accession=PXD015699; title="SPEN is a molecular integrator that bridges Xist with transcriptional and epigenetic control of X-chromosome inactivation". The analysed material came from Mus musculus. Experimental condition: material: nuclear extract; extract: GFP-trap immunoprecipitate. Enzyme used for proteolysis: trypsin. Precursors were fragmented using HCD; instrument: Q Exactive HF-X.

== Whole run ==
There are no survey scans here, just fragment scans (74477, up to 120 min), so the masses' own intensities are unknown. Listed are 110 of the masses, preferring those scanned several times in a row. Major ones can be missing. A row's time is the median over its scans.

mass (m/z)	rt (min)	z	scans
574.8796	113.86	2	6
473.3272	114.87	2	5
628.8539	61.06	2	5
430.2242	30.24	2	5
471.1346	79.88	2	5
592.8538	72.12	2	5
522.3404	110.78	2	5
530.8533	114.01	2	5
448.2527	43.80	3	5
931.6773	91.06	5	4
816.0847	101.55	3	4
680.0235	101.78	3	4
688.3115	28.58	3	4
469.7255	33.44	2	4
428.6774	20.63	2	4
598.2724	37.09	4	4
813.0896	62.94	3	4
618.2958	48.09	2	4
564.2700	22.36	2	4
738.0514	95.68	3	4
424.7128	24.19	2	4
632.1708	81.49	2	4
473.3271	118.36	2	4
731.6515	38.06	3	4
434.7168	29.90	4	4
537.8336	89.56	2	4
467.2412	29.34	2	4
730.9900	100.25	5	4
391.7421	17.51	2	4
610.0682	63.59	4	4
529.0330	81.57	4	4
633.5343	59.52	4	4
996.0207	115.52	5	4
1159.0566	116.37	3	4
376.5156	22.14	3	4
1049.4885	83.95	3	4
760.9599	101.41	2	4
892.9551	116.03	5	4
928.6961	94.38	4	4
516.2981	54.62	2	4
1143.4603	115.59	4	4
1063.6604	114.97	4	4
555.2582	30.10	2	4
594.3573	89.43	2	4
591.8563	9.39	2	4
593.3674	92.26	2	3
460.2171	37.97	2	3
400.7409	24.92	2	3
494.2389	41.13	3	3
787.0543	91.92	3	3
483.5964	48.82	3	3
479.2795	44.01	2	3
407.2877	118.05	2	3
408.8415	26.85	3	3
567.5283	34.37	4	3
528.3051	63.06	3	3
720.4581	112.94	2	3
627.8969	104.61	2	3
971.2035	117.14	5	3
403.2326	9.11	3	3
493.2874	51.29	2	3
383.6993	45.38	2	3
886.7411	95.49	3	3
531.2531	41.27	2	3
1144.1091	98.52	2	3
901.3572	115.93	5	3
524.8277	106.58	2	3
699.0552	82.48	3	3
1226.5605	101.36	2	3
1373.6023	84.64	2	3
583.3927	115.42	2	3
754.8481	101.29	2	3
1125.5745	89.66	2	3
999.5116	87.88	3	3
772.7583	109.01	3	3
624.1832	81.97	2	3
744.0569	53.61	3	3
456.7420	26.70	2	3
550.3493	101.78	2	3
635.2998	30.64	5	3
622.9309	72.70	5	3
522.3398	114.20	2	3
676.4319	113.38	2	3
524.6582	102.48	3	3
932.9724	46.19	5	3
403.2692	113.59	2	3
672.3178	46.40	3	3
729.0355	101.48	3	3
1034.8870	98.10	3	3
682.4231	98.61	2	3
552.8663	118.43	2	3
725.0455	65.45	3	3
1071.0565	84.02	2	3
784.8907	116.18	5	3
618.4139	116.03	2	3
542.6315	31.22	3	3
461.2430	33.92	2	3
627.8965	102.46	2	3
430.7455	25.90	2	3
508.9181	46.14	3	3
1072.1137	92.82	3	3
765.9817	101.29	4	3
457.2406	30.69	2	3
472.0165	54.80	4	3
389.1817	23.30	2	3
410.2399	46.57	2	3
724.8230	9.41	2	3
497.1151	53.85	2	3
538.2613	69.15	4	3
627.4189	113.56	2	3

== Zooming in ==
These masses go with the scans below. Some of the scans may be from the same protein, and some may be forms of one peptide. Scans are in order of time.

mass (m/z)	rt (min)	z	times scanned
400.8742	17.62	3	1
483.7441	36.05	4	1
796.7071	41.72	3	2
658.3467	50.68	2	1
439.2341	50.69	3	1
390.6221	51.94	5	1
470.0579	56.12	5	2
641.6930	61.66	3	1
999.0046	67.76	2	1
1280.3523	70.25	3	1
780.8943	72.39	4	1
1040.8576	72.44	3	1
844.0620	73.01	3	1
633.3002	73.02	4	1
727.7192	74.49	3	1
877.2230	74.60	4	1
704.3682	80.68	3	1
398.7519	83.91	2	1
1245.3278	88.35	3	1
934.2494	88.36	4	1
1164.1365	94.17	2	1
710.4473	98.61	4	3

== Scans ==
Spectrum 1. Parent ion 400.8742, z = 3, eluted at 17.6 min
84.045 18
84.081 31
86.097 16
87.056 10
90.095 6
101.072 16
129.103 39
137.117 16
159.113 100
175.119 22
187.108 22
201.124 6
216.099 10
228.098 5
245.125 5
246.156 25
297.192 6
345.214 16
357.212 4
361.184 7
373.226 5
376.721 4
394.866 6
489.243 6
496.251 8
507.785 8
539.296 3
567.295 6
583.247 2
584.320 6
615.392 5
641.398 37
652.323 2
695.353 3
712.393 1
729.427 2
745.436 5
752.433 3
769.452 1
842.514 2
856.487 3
Interpretation: QLRDAQQDAR 99%
Source protein: Structural maintenance of chromosomes protein 3 (Smc3, Q9CW03)
Fragment matches: 84.05 immonium Q-NH3, 86.10 immonium L/I, 101.07 a1, 175.12 y1, 245.13 y4 2+, 246.16 y2, 361.18 y3, 489.24 y4, 496.25 b4-NH3, 567.30 b5-NH3, 584.32 b5, 695.35 b6-NH3

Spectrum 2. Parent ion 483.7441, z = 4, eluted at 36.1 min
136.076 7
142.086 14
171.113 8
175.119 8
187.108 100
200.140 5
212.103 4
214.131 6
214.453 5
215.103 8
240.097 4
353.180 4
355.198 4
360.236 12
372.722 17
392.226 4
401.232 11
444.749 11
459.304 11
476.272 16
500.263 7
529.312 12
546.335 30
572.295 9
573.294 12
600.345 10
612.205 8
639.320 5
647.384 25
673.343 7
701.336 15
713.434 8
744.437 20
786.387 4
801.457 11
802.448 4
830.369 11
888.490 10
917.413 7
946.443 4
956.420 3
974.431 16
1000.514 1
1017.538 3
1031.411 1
Interpretation: DVGRPNFEESGPTSVGRK 99%
Source protein: GRB10-interacting GYF protein 2 (Gigyf2, Q6Y7W8)
Fragment matches: 187.11 a2, 212.10 internal-PN, 214.13 internal-GR, 215.10 b2, 360.24 y3, 372.72 y7 2+, 392.23 y8-H2O 2+, 401.23 y8 2+, 444.75 y9 2+, 459.30 y4, 500.26 y10-H2O 2+, 529.31 y5-NH3, 546.34 y5, 573.29 y16 3+, 639.32 b6, 647.38 y6, 744.44 y7, 786.39 b7, 801.46 y8, 888.49 y9, 1000.51 y10-NH3, 1017.54 y10

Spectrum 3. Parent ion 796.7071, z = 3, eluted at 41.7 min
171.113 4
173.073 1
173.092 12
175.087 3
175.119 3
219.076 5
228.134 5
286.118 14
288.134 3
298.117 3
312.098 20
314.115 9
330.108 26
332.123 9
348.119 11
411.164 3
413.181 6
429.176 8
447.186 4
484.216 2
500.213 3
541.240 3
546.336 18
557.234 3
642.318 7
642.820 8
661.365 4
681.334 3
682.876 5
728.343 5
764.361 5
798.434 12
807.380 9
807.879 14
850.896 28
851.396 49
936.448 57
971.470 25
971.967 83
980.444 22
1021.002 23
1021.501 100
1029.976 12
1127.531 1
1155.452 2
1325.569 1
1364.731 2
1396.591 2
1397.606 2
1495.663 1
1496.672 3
Interpretation: no confident match

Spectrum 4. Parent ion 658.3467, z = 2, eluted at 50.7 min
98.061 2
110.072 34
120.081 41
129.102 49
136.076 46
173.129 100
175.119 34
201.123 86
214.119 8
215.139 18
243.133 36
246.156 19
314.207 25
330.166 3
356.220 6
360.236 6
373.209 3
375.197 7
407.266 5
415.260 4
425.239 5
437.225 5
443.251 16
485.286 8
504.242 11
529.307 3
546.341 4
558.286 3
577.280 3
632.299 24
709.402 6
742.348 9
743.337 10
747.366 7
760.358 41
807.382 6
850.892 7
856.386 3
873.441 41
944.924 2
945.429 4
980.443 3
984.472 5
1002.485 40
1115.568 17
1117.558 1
Interpretation: SLLEIQQEEAR 99%
Source protein: GRB10-interacting GYF protein 2 (Gigyf2, Q6Y7W8)
Fragment matches: 173.13 a2, 175.12 y1, 201.12 b2, 215.14 internal-LE-CO, 243.13 internal-LE, 246.16 y2, 314.21 b3, 356.22 internal-LLE, 375.20 y3, 425.24 b4-H2O, 437.23 y7 2+, 443.25 b4, 504.24 y4, 558.29 y9 2+, 632.30 y5, 742.35 y6-H2O, 743.34 y6-NH3, 760.36 y6, 873.44 y7, 984.47 y8-H2O, 1002.49 y8, 1115.57 y9

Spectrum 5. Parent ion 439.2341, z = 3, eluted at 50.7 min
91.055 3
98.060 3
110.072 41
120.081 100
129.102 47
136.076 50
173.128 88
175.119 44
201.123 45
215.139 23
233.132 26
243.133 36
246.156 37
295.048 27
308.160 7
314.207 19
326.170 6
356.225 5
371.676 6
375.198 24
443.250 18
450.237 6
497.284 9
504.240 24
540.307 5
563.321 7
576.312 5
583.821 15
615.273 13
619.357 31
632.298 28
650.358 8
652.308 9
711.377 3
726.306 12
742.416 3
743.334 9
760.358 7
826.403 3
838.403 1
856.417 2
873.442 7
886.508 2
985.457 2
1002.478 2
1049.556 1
The same neutral mass as scan 4, at another charge and at about the same time. The peaks in common include scan 4's y1, y2, y3, y4, y5, y6, y7 and y8.
Interpretation: SLLEIQQEEAR 99%
Source protein: GRB10-interacting GYF protein 2 (Gigyf2, Q6Y7W8)
Fragment matches: 173.13 a2, 175.12 y1, 201.12 b2, 215.14 internal-LE-CO, 243.13 internal-LE, 246.16 y2, 314.21 b3, 371.68 y6-H2O 2+, 375.20 y3, 443.25 b4, 504.24 y4, 615.27 y5-NH3, 632.30 y5, 743.33 y6-NH3, 760.36 y6, 856.42 y7-NH3, 873.44 y7, 985.46 y8-NH3, 1002.48 y8

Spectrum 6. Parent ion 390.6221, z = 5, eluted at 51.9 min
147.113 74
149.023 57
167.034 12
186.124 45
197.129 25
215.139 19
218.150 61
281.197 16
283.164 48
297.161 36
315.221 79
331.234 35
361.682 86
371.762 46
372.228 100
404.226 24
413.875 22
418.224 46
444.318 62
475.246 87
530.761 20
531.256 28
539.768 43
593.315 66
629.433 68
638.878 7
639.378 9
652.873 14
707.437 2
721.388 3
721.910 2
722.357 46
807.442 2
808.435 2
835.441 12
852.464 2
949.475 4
Interpretation: AERVHELNEEIGKLLAK 99%
Source protein: Putative RNA-binding protein Luc7-like 2 (Luc7l2, Q7TNC4)
Fragment matches: 147.11 y1, 186.12 internal-GK, 218.15 y2, 297.16 b5 2+, 315.22 y6 2+, 331.23 y3, 361.68 b6 2+, 371.76 y7 2+, 418.22 b7 2+, 444.32 y4, 475.25 b8 2+, 530.76 b9-H2O 2+, 531.26 b9-NH3 2+, 539.77 b9 2+, 593.32 b5, 629.43 y6, 722.36 b6, 807.44 a7, 835.44 b7, 949.48 b8

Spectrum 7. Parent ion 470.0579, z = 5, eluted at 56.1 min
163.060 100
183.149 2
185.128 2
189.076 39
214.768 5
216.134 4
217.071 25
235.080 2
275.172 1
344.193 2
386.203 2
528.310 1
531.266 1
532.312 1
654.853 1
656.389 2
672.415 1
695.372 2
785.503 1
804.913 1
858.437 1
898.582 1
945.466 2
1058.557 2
Interpretation: ALSKQPLWNHLLSYYKEQK 90%
Source protein: Regulator of nonsense transcripts 1 (Upf1, Q9EPU0)
Fragment matches: 185.13 b2, 275.17 y2, 386.20 y3-H2O, 528.31 b5, 532.31 y4, 654.85 y10 2+, 695.37 y5, 804.91 y12 2+, 858.44 y6, 945.47 y7, 1058.56 y8

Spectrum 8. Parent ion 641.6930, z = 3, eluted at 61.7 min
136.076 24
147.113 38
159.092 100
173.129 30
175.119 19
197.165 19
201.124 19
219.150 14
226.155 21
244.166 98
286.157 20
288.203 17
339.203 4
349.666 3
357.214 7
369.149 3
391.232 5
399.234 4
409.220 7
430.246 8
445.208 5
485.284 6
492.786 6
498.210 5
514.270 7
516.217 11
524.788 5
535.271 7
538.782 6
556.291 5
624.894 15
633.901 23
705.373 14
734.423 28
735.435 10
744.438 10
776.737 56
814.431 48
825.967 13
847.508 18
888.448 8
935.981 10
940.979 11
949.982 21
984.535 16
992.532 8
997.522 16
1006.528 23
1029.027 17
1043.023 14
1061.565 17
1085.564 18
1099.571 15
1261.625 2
Interpretation: LADHFGGKLHLGFIEIR 90%
Source protein: Putative RNA-binding protein Luc7-like 2 (Luc7l2, Q7TNC4)
Fragment matches: 175.12 y1, 288.20 y2, 339.20 y5 2+, 349.67 b7 2+, 399.23 y3-H2O, 492.79 y8 2+, 538.78 b10 2+, 734.42 y6, 847.51 y7

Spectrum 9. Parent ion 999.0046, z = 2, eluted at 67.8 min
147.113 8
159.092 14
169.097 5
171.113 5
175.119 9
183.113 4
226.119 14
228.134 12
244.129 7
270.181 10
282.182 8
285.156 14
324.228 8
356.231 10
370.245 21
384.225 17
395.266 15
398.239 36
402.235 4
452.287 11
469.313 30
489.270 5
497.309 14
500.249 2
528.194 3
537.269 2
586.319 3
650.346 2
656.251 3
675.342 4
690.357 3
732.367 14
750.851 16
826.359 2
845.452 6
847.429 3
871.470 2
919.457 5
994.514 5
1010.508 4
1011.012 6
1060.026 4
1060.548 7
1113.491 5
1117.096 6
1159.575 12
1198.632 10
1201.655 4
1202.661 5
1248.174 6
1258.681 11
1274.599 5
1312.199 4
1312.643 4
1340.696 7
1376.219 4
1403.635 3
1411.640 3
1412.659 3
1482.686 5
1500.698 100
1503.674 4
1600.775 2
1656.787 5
Interpretation: LGVAGVPEDGEQLGWSSPAK 99%
Source protein: Tyrosine-protein kinase ABL2 (Abl2, Q4JIM5)
Fragment matches: 147.11 y1, 159.09 immonium W, 169.10 internal-PA, 171.11 b2, 228.13 internal-GVA, 270.18 b3, 285.16 internal-GVAG, 370.25 a5, 384.23 y4-H2O, 398.24 b5, 402.24 y4, 469.31 a6, 489.27 y5, 497.31 b6, 528.19 internal-PEDGE, 656.25 internal-PEDGEQ, 675.34 y6, 732.37 y7, 750.85 y14 2+, 845.45 y8, 1159.58 y11, 1274.60 y12, 1403.64 y13, 1482.69 y14-H2O, 1500.70 y14, 1656.79 y16

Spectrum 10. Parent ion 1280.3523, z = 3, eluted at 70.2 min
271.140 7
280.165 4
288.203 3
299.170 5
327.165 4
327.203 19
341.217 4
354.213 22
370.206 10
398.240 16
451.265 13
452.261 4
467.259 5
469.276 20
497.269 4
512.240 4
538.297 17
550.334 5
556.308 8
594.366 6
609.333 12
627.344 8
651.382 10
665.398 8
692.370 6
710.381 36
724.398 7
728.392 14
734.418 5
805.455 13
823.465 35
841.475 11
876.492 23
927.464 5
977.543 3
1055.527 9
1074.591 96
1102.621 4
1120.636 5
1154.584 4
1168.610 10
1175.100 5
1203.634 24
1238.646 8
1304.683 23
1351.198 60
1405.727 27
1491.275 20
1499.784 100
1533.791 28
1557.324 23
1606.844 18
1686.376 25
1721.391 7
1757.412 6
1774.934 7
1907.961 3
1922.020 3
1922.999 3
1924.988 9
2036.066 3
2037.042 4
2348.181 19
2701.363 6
Interpretation: VVQAASATLPTVPQKPSQNFQIQTTEPTPTQVYIR 98%
Source protein: Transcription factor Sp2 (Sp2, Q9D2H6)
Fragment matches: 271.14 internal-QAA, 288.20 y2, 299.17 internal-VQA, 327.17 internal-PTQ, 327.20 b3, 354.21 internal-PQK, 370.21 internal-QIQ, 398.24 b4, 451.27 y3, 469.28 b5, 538.30 b6-H2O, 550.33 y4, 556.31 b6, 609.33 b7-H2O, 627.34 b7, 651.38 internal-PTVPQK, 710.38 b8-H2O, 728.39 b8, 823.47 b9-H2O, 841.48 b9, 876.49 y7, 977.54 y8, 1074.59 y9, 1120.64 b12-H2O, 1203.63 y10, 1238.65 y21 2+, 1304.68 y11, 1351.20 y23 2+, 1405.73 y12, 1491.28 y26-NH3 2+, 1499.78 y26 2+, 1533.79 y13, 1606.84 y28 2+, 1686.38 b32-NH3 2+, 1721.39 y31 2+, 1774.93 y15, 2348.18 y20

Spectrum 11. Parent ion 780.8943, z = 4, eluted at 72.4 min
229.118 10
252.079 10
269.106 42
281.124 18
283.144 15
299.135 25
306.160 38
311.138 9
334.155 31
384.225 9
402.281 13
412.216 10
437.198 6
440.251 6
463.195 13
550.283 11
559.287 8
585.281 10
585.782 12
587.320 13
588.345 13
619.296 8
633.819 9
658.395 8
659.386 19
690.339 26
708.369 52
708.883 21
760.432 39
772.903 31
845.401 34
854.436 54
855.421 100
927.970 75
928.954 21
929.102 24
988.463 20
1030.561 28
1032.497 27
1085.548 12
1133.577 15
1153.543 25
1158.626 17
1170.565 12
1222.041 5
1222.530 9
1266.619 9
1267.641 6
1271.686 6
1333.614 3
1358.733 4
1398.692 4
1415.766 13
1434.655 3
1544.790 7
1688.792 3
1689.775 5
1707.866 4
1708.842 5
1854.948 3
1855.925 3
Interpretation: MHPALSAFPSNIFYEGSLQNGVTAADRVK 99%
Source protein: Regulator of nonsense transcripts 1 (Upf1, Q9EPU0)
Fragment matches: 269.11 b2, 281.12 internal-PSN-H2O, 283.14 internal-FY-CO, 299.14 internal-PSN, 311.14 internal-FY, 402.28 y3, 412.22 internal-PSNI, 437.20 b4, 440.25 internal-PALSA, 550.28 b5, 559.29 internal-PSNIF, 587.32 internal-PALSAF, 588.35 y5, 619.30 b6-H2O, 633.82 b12 2+, 659.39 y6, 690.34 b7-H2O, 760.43 y7, 772.90 y15 2+, 854.44 y16 2+, 855.42 b8, 927.97 y17 2+, 1030.56 y10, 1133.58 y21 2+, 1153.54 b11, 1158.63 y11, 1266.62 b12, 1358.73 y13, 1415.77 y14, 1544.79 y15, 1688.79 b15-NH3, 1707.87 y16, 1854.95 y17

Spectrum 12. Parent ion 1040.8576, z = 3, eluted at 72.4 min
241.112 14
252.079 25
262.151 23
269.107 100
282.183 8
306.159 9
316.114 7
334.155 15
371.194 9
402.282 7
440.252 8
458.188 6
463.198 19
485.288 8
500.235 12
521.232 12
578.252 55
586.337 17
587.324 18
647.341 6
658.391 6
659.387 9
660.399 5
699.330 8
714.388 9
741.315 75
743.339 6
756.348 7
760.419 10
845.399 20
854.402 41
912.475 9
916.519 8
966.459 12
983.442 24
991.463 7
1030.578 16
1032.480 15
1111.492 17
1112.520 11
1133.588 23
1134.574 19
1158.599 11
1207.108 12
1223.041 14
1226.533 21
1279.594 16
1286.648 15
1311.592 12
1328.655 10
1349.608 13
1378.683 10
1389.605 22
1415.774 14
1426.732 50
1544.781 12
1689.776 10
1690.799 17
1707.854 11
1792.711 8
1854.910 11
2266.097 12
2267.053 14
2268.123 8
Same neutral mass as scan 11, in a different charge state and at about the same time. The peaks in common include scan 11's y6, y7, y10, y14, y15, y16, y17 and y21 2+.
Interpretation: MHPALSAFPSNIFYEGSLQNGVTAADRVK 90%
Source protein: Regulator of nonsense transcripts 1 (Upf1, Q9EPU0)
Fragment matches: 241.11 a2, 269.11 b2, 282.18 internal-PAL, 306.16 internal-HPA, 402.28 y3, 440.25 internal-PALSA, 659.39 y6, 760.42 y7, 916.52 y9, 1030.58 y10, 1133.59 y21 2+, 1207.11 y22 2+, 1415.77 y14, 1426.73 y27 2+, 1544.78 y15, 1707.85 y16, 1854.91 y17

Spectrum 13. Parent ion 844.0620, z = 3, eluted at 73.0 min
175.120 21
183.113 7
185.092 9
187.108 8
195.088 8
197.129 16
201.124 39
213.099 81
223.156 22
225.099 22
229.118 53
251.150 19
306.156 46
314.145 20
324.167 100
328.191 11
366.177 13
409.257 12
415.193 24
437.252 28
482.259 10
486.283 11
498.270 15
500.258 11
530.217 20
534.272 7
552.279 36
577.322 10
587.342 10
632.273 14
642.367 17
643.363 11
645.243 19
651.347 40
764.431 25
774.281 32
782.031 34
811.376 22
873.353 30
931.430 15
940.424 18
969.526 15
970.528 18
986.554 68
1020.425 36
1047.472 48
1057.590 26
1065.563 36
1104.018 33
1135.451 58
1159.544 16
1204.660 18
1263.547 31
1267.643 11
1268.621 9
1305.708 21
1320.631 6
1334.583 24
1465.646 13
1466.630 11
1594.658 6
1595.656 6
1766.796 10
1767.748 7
Interpretation: VSHIDVITAEMAKDFVEDDTTHG 99%
Source protein: Structural maintenance of chromosomes protein 3 (Smc3, Q9CW03)
Fragment matches: 187.11 b2, 195.09 y2-H2O, 213.10 y2, 223.16 internal-HI-CO, 225.10 internal-SH, 251.15 internal-HI, 306.16 b3-H2O, 314.15 y3, 324.17 b3, 366.18 internal-HID, 409.26 a4, 415.19 y4, 437.25 b4, 530.22 y5, 534.27 b5-H2O, 552.28 b5, 632.27 y11 2+, 645.24 y6, 651.35 b6, 764.43 b7, 774.28 y7, 782.03 y21 3+, 873.35 y8, 931.43 y17-H2O 2+, 940.42 y17 2+, 1020.43 y9, 1047.47 y19 2+, 1065.56 b10, 1104.02 y20 2+, 1135.45 y10, 1159.54 b21 2+, 1263.55 y11, 1267.64 b12, 1334.58 y12, 1465.65 y13, 1594.66 y14, 1595.66 y14 13C
Apparently also in the isolation window: VETGVLKPGM[+15.9949]VVTFAPVNVTTEVK/3 at m/z 844.47, with 229.12 b2, 577.32 y5, 986.55 y9, 1057.59 y10, 1204.66 y11, 1305.71 y12

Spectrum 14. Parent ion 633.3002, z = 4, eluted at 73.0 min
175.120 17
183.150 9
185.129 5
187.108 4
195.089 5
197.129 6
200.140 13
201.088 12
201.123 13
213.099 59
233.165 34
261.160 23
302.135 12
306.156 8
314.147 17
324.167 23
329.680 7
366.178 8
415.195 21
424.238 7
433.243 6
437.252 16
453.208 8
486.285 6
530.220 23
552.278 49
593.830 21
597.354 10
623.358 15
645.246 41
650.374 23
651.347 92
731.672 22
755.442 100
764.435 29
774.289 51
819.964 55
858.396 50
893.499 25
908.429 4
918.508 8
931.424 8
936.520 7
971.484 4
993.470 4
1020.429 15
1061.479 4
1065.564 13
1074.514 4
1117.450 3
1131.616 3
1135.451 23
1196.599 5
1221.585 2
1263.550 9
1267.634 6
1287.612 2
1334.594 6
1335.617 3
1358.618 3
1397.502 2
Same neutral mass as scan 13, in a different charge state and at about the same time. The peaks in common include that scan's y4, y5, y6, y7, y9, y10, y11 and y12.
Interpretation: VSHIDVITAEMAKDFVEDDTTHG 99%
Source protein: Structural maintenance of chromosomes protein 3 (Smc3, Q9CW03)
Fragment matches: 187.11 b2, 195.09 y2-H2O, 200.14 internal-AK, 201.09 internal-AE, 213.10 y2, 302.14 internal-TAE, 306.16 b3-H2O, 314.15 y3, 324.17 b3, 366.18 internal-HID, 415.20 y4, 424.24 b8-H2O 2+, 433.24 b8 2+, 437.25 b4, 453.21 internal-SHID, 530.22 y5, 552.28 b5, 645.25 y6, 651.35 b6, 764.44 b7, 774.29 y7, 918.51 b9-H2O, 931.42 y17-H2O 2+, 936.52 b9, 1020.43 y9, 1065.56 b10, 1117.45 y10-H2O, 1135.45 y10, 1196.60 b11, 1263.55 y11, 1267.63 b12, 1334.59 y12

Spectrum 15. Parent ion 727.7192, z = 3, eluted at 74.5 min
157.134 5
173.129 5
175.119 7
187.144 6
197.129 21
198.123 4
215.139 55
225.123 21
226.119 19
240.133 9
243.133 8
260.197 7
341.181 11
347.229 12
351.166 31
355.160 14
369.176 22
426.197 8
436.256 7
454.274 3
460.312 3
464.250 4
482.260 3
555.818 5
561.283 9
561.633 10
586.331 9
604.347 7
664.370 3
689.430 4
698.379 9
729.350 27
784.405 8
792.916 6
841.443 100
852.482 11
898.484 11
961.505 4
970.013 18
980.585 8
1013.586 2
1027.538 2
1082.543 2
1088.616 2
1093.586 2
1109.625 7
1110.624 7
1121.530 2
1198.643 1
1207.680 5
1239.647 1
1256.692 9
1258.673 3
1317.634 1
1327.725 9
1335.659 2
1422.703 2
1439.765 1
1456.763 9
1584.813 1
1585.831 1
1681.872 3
Interpretation: ELGSLPQEAFEKYQTLSLK 99%
Source protein: Structural maintenance of chromosomes protein 3 (Smc3, Q9CW03)
Fragment matches: 198.12 internal-PQ-CO, 215.14 a2, 225.12 b2-H2O, 226.12 internal-PQ, 243.13 b2, 260.20 y2, 347.23 y3, 355.16 internal-PQE, 369.18 b4-H2O, 426.20 internal-PQEA, 460.31 y4, 482.26 b5-H2O, 664.37 y11 2+, 689.43 y6, 784.41 y13-NH3 2+, 792.92 y13 2+, 841.44 y14 2+, 852.48 y7, 961.51 y17-NH3 2+, 970.01 y17 2+, 980.59 y8, 1109.63 y9, 1110.62 y9 13C, 1239.65 y10-NH3, 1256.69 y10, 1327.73 y11, 1456.76 y12, 1584.81 y13, 1681.87 y14

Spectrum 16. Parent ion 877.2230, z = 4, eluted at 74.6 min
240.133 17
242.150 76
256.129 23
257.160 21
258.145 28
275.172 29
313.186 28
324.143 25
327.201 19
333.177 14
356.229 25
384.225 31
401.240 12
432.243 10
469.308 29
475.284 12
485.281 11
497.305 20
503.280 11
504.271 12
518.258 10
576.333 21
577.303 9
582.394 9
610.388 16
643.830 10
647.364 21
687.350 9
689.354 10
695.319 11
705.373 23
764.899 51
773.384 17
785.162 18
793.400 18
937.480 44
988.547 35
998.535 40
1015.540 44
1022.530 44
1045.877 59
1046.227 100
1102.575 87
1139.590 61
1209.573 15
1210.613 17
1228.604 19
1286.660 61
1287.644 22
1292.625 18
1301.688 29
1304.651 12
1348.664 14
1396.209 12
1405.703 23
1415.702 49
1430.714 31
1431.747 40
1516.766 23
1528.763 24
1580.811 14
Interpretation: no reliable match

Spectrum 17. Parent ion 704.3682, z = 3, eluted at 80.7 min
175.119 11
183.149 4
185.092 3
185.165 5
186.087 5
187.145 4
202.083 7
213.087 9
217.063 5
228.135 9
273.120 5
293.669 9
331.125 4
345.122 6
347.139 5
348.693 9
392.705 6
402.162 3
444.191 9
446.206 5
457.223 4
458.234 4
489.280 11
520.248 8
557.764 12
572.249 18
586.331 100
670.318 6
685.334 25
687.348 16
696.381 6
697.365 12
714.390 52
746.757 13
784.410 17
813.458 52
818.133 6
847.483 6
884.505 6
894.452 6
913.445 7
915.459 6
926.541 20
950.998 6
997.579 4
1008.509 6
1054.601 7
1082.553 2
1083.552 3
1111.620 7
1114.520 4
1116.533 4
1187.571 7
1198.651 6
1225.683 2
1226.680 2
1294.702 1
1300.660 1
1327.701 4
Interpretation: no peptide assigned

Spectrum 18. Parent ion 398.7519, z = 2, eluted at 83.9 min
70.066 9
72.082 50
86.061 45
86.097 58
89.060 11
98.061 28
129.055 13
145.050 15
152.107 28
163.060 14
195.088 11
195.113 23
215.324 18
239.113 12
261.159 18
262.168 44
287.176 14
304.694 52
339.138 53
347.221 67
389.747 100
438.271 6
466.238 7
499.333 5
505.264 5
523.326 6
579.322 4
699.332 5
Interpretation: no peptide assigned

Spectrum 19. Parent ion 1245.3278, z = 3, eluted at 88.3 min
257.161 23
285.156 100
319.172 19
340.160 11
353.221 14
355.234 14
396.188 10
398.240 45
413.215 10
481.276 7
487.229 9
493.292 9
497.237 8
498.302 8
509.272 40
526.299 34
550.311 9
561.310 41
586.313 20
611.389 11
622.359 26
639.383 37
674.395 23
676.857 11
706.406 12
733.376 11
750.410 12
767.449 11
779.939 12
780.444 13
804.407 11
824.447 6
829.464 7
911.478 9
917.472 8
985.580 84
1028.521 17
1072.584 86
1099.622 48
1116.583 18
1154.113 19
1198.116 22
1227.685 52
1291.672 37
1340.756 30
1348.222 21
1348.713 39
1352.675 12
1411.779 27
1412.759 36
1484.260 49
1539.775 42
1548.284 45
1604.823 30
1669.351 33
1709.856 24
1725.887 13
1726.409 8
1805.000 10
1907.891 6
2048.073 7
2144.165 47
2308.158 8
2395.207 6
Interpretation: GNILQIQGSQLSTSYPGGQFVFAIQNPTLINKGSR 99%
Source protein: Transcription factor Sp2 (Sp2, Q9D2H6)
Fragment matches: 257.16 a3, 285.16 b3, 319.17 y3, 340.16 internal-QNP, 355.23 internal-ILQ, 398.24 b4, 487.23 internal-PGGQF, 493.29 y9 2+, 498.30 a5, 509.27 b5-NH3, 526.30 b5, 550.31 y10 2+, 561.31 y5, 611.39 a6, 622.36 b6-NH3, 639.38 b6, 674.40 y6, 706.41 y13 2+, 750.41 b7-NH3, 767.45 b7, 779.94 y14 2+, 780.44 y14 2+ 13C, 829.46 y15 2+, 911.48 b9, 985.58 y9, 1072.58 y20 2+, 1099.62 y10, 1154.11 y21 2+, 1227.69 y11, 1291.67 y24 2+, 1340.76 y12, 1348.22 y25 2+, 1348.71 y25 2+ 13C, 1411.78 y13, 1484.26 y28 2+, 1539.78 y29-NH3 2+, 1548.28 y29 2+, 1604.82 y30 2+, 1805.00 y16, 2144.17 y20

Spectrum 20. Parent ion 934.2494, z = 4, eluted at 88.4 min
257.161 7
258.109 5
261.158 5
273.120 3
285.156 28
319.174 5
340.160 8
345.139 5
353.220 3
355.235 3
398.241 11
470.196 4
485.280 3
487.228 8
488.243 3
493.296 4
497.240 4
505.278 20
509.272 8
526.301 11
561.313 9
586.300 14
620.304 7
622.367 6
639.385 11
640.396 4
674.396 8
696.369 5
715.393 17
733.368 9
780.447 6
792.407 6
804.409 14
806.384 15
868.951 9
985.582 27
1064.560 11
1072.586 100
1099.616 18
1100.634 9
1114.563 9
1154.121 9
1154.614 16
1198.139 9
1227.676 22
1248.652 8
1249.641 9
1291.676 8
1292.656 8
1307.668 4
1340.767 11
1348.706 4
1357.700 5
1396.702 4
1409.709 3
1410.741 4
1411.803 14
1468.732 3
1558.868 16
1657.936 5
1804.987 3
Same neutral mass as scan 19, at another charge and at about the same time. Recurring here: scan 19's y10, y11, y12, y13, y16, y20 2+, y21 2+ and y24 2+.
Interpretation: GNILQIQGSQLSTSYPGGQFVFAIQNPTLINKGSR 99%
Source protein: Transcription factor Sp2 (Sp2, Q9D2H6)
Fragment matches: 257.16 a3, 273.12 internal-QGS, 285.16 b3, 319.17 y3, 340.16 internal-QNP, 355.24 internal-ILQ, 398.24 b4, 487.23 internal-PGGQF, 493.30 y9 2+, 509.27 b5-NH3, 526.30 b5, 561.31 y5, 586.30 internal-PGGQFV, 622.37 b6-NH3, 639.39 b6, 674.40 y6, 715.39 y20 3+, 985.58 y9, 1072.59 y20 2+, 1099.62 y10, 1154.12 y21 2+, 1154.61 y21 2+ 13C, 1227.68 y11, 1291.68 y24 2+, 1340.77 y12, 1410.74 b14-NH3, 1411.80 y13, 1558.87 y14, 1657.94 y15, 1804.99 y16

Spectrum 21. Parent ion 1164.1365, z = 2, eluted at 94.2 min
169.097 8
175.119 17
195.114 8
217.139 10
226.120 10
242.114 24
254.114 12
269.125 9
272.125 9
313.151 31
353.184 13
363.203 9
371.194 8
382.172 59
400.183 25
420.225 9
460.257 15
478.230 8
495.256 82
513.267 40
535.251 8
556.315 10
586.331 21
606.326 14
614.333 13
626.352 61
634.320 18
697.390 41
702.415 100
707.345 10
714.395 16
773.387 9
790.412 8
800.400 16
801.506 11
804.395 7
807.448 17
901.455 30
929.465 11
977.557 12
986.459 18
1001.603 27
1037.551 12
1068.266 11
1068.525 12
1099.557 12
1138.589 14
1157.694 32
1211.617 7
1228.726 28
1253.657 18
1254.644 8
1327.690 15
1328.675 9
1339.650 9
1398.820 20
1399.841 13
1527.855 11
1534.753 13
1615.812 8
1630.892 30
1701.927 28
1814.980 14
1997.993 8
Interpretation: unknown

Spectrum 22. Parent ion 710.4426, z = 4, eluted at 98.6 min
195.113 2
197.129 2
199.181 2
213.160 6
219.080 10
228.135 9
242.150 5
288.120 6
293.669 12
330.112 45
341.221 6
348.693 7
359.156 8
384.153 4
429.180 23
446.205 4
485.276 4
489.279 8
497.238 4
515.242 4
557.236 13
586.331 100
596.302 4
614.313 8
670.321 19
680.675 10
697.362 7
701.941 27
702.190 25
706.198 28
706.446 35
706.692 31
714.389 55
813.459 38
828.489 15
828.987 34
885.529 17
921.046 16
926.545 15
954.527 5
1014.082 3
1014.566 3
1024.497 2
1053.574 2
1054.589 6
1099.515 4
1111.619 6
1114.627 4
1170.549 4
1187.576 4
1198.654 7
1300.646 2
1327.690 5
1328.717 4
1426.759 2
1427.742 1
Interpretation: none found

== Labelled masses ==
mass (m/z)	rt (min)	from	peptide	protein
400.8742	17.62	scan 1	QLRDAQQDAR	Smc3
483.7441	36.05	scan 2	DVGRPNFEESGPTSVGRK	Gigyf2
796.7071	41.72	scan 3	unlabelled	-
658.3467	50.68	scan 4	SLLEIQQEEAR	Gigyf2
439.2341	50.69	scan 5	SLLEIQQEEAR	Gigyf2
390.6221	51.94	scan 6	AERVHELNEEIGKLLAK	Luc7l2
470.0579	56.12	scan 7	ALSKQPLWNHLLSYYKEQK	Upf1
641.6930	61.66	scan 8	LADHFGGKLHLGFIEIR	Luc7l2
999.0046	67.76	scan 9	LGVAGVPEDGEQLGWSSPAK	Abl2
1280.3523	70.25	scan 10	VVQAASATLPTVPQKPSQNFQIQTTEPTPTQVYIR	Sp2
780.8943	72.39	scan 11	MHPALSAFPSNIFYEGSLQNGVTAADRVK	Upf1
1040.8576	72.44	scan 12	MHPALSAFPSNIFYEGSLQNGVTAADRVK	Upf1
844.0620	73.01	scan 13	VSHIDVITAEMAKDFVEDDTTHG	Smc3
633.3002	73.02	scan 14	VSHIDVITAEMAKDFVEDDTTHG	Smc3
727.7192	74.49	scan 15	ELGSLPQEAFEKYQTLSLK	Smc3
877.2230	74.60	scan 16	unlabelled	-
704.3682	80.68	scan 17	unlabelled	-
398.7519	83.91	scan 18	unlabelled	-
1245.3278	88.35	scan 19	GNILQIQGSQLSTSYPGGQFVFAIQNPTLINKGSR	Sp2
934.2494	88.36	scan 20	GNILQIQGSQLSTSYPGGQFVFAIQNPTLINKGSR	Sp2
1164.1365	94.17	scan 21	unlabelled	-
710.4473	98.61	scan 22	unlabelled	-

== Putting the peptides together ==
- Scans 1, 13, 14 and 15: 3 peptides of Structural maintenance of chromosomes protein 3 (Smc3, Q9CW03). These scans cover residues 255-264, 945-963 and 1195-1217 of its 1217 residues.
- Scans 2, 4 and 5: 2 peptides of GRB10-interacting GYF protein 2 (Gigyf2, Q6Y7W8). These scans cover residues 177-194 and 1003-1013 of its 1291 residues.
- Scans 6 and 8: 2 peptides of Putative RNA-binding protein Luc7-like 2 (Luc7l2, Q7TNC4). These scans cover residues 123-139 and 206-222 of its 392 residues.
- Scans 7, 11 and 12: 2 peptides of Regulator of nonsense transcripts 1 (Upf1, Q9EPU0). These scans cover residues 710-738 and 884-902 of its 1124 residues.
- Scans 10, 19 and 20: 2 peptides of Transcription factor Sp2 (Sp2, Q9D2H6). These scans cover residues 91-125 and 322-356 of its 612 residues.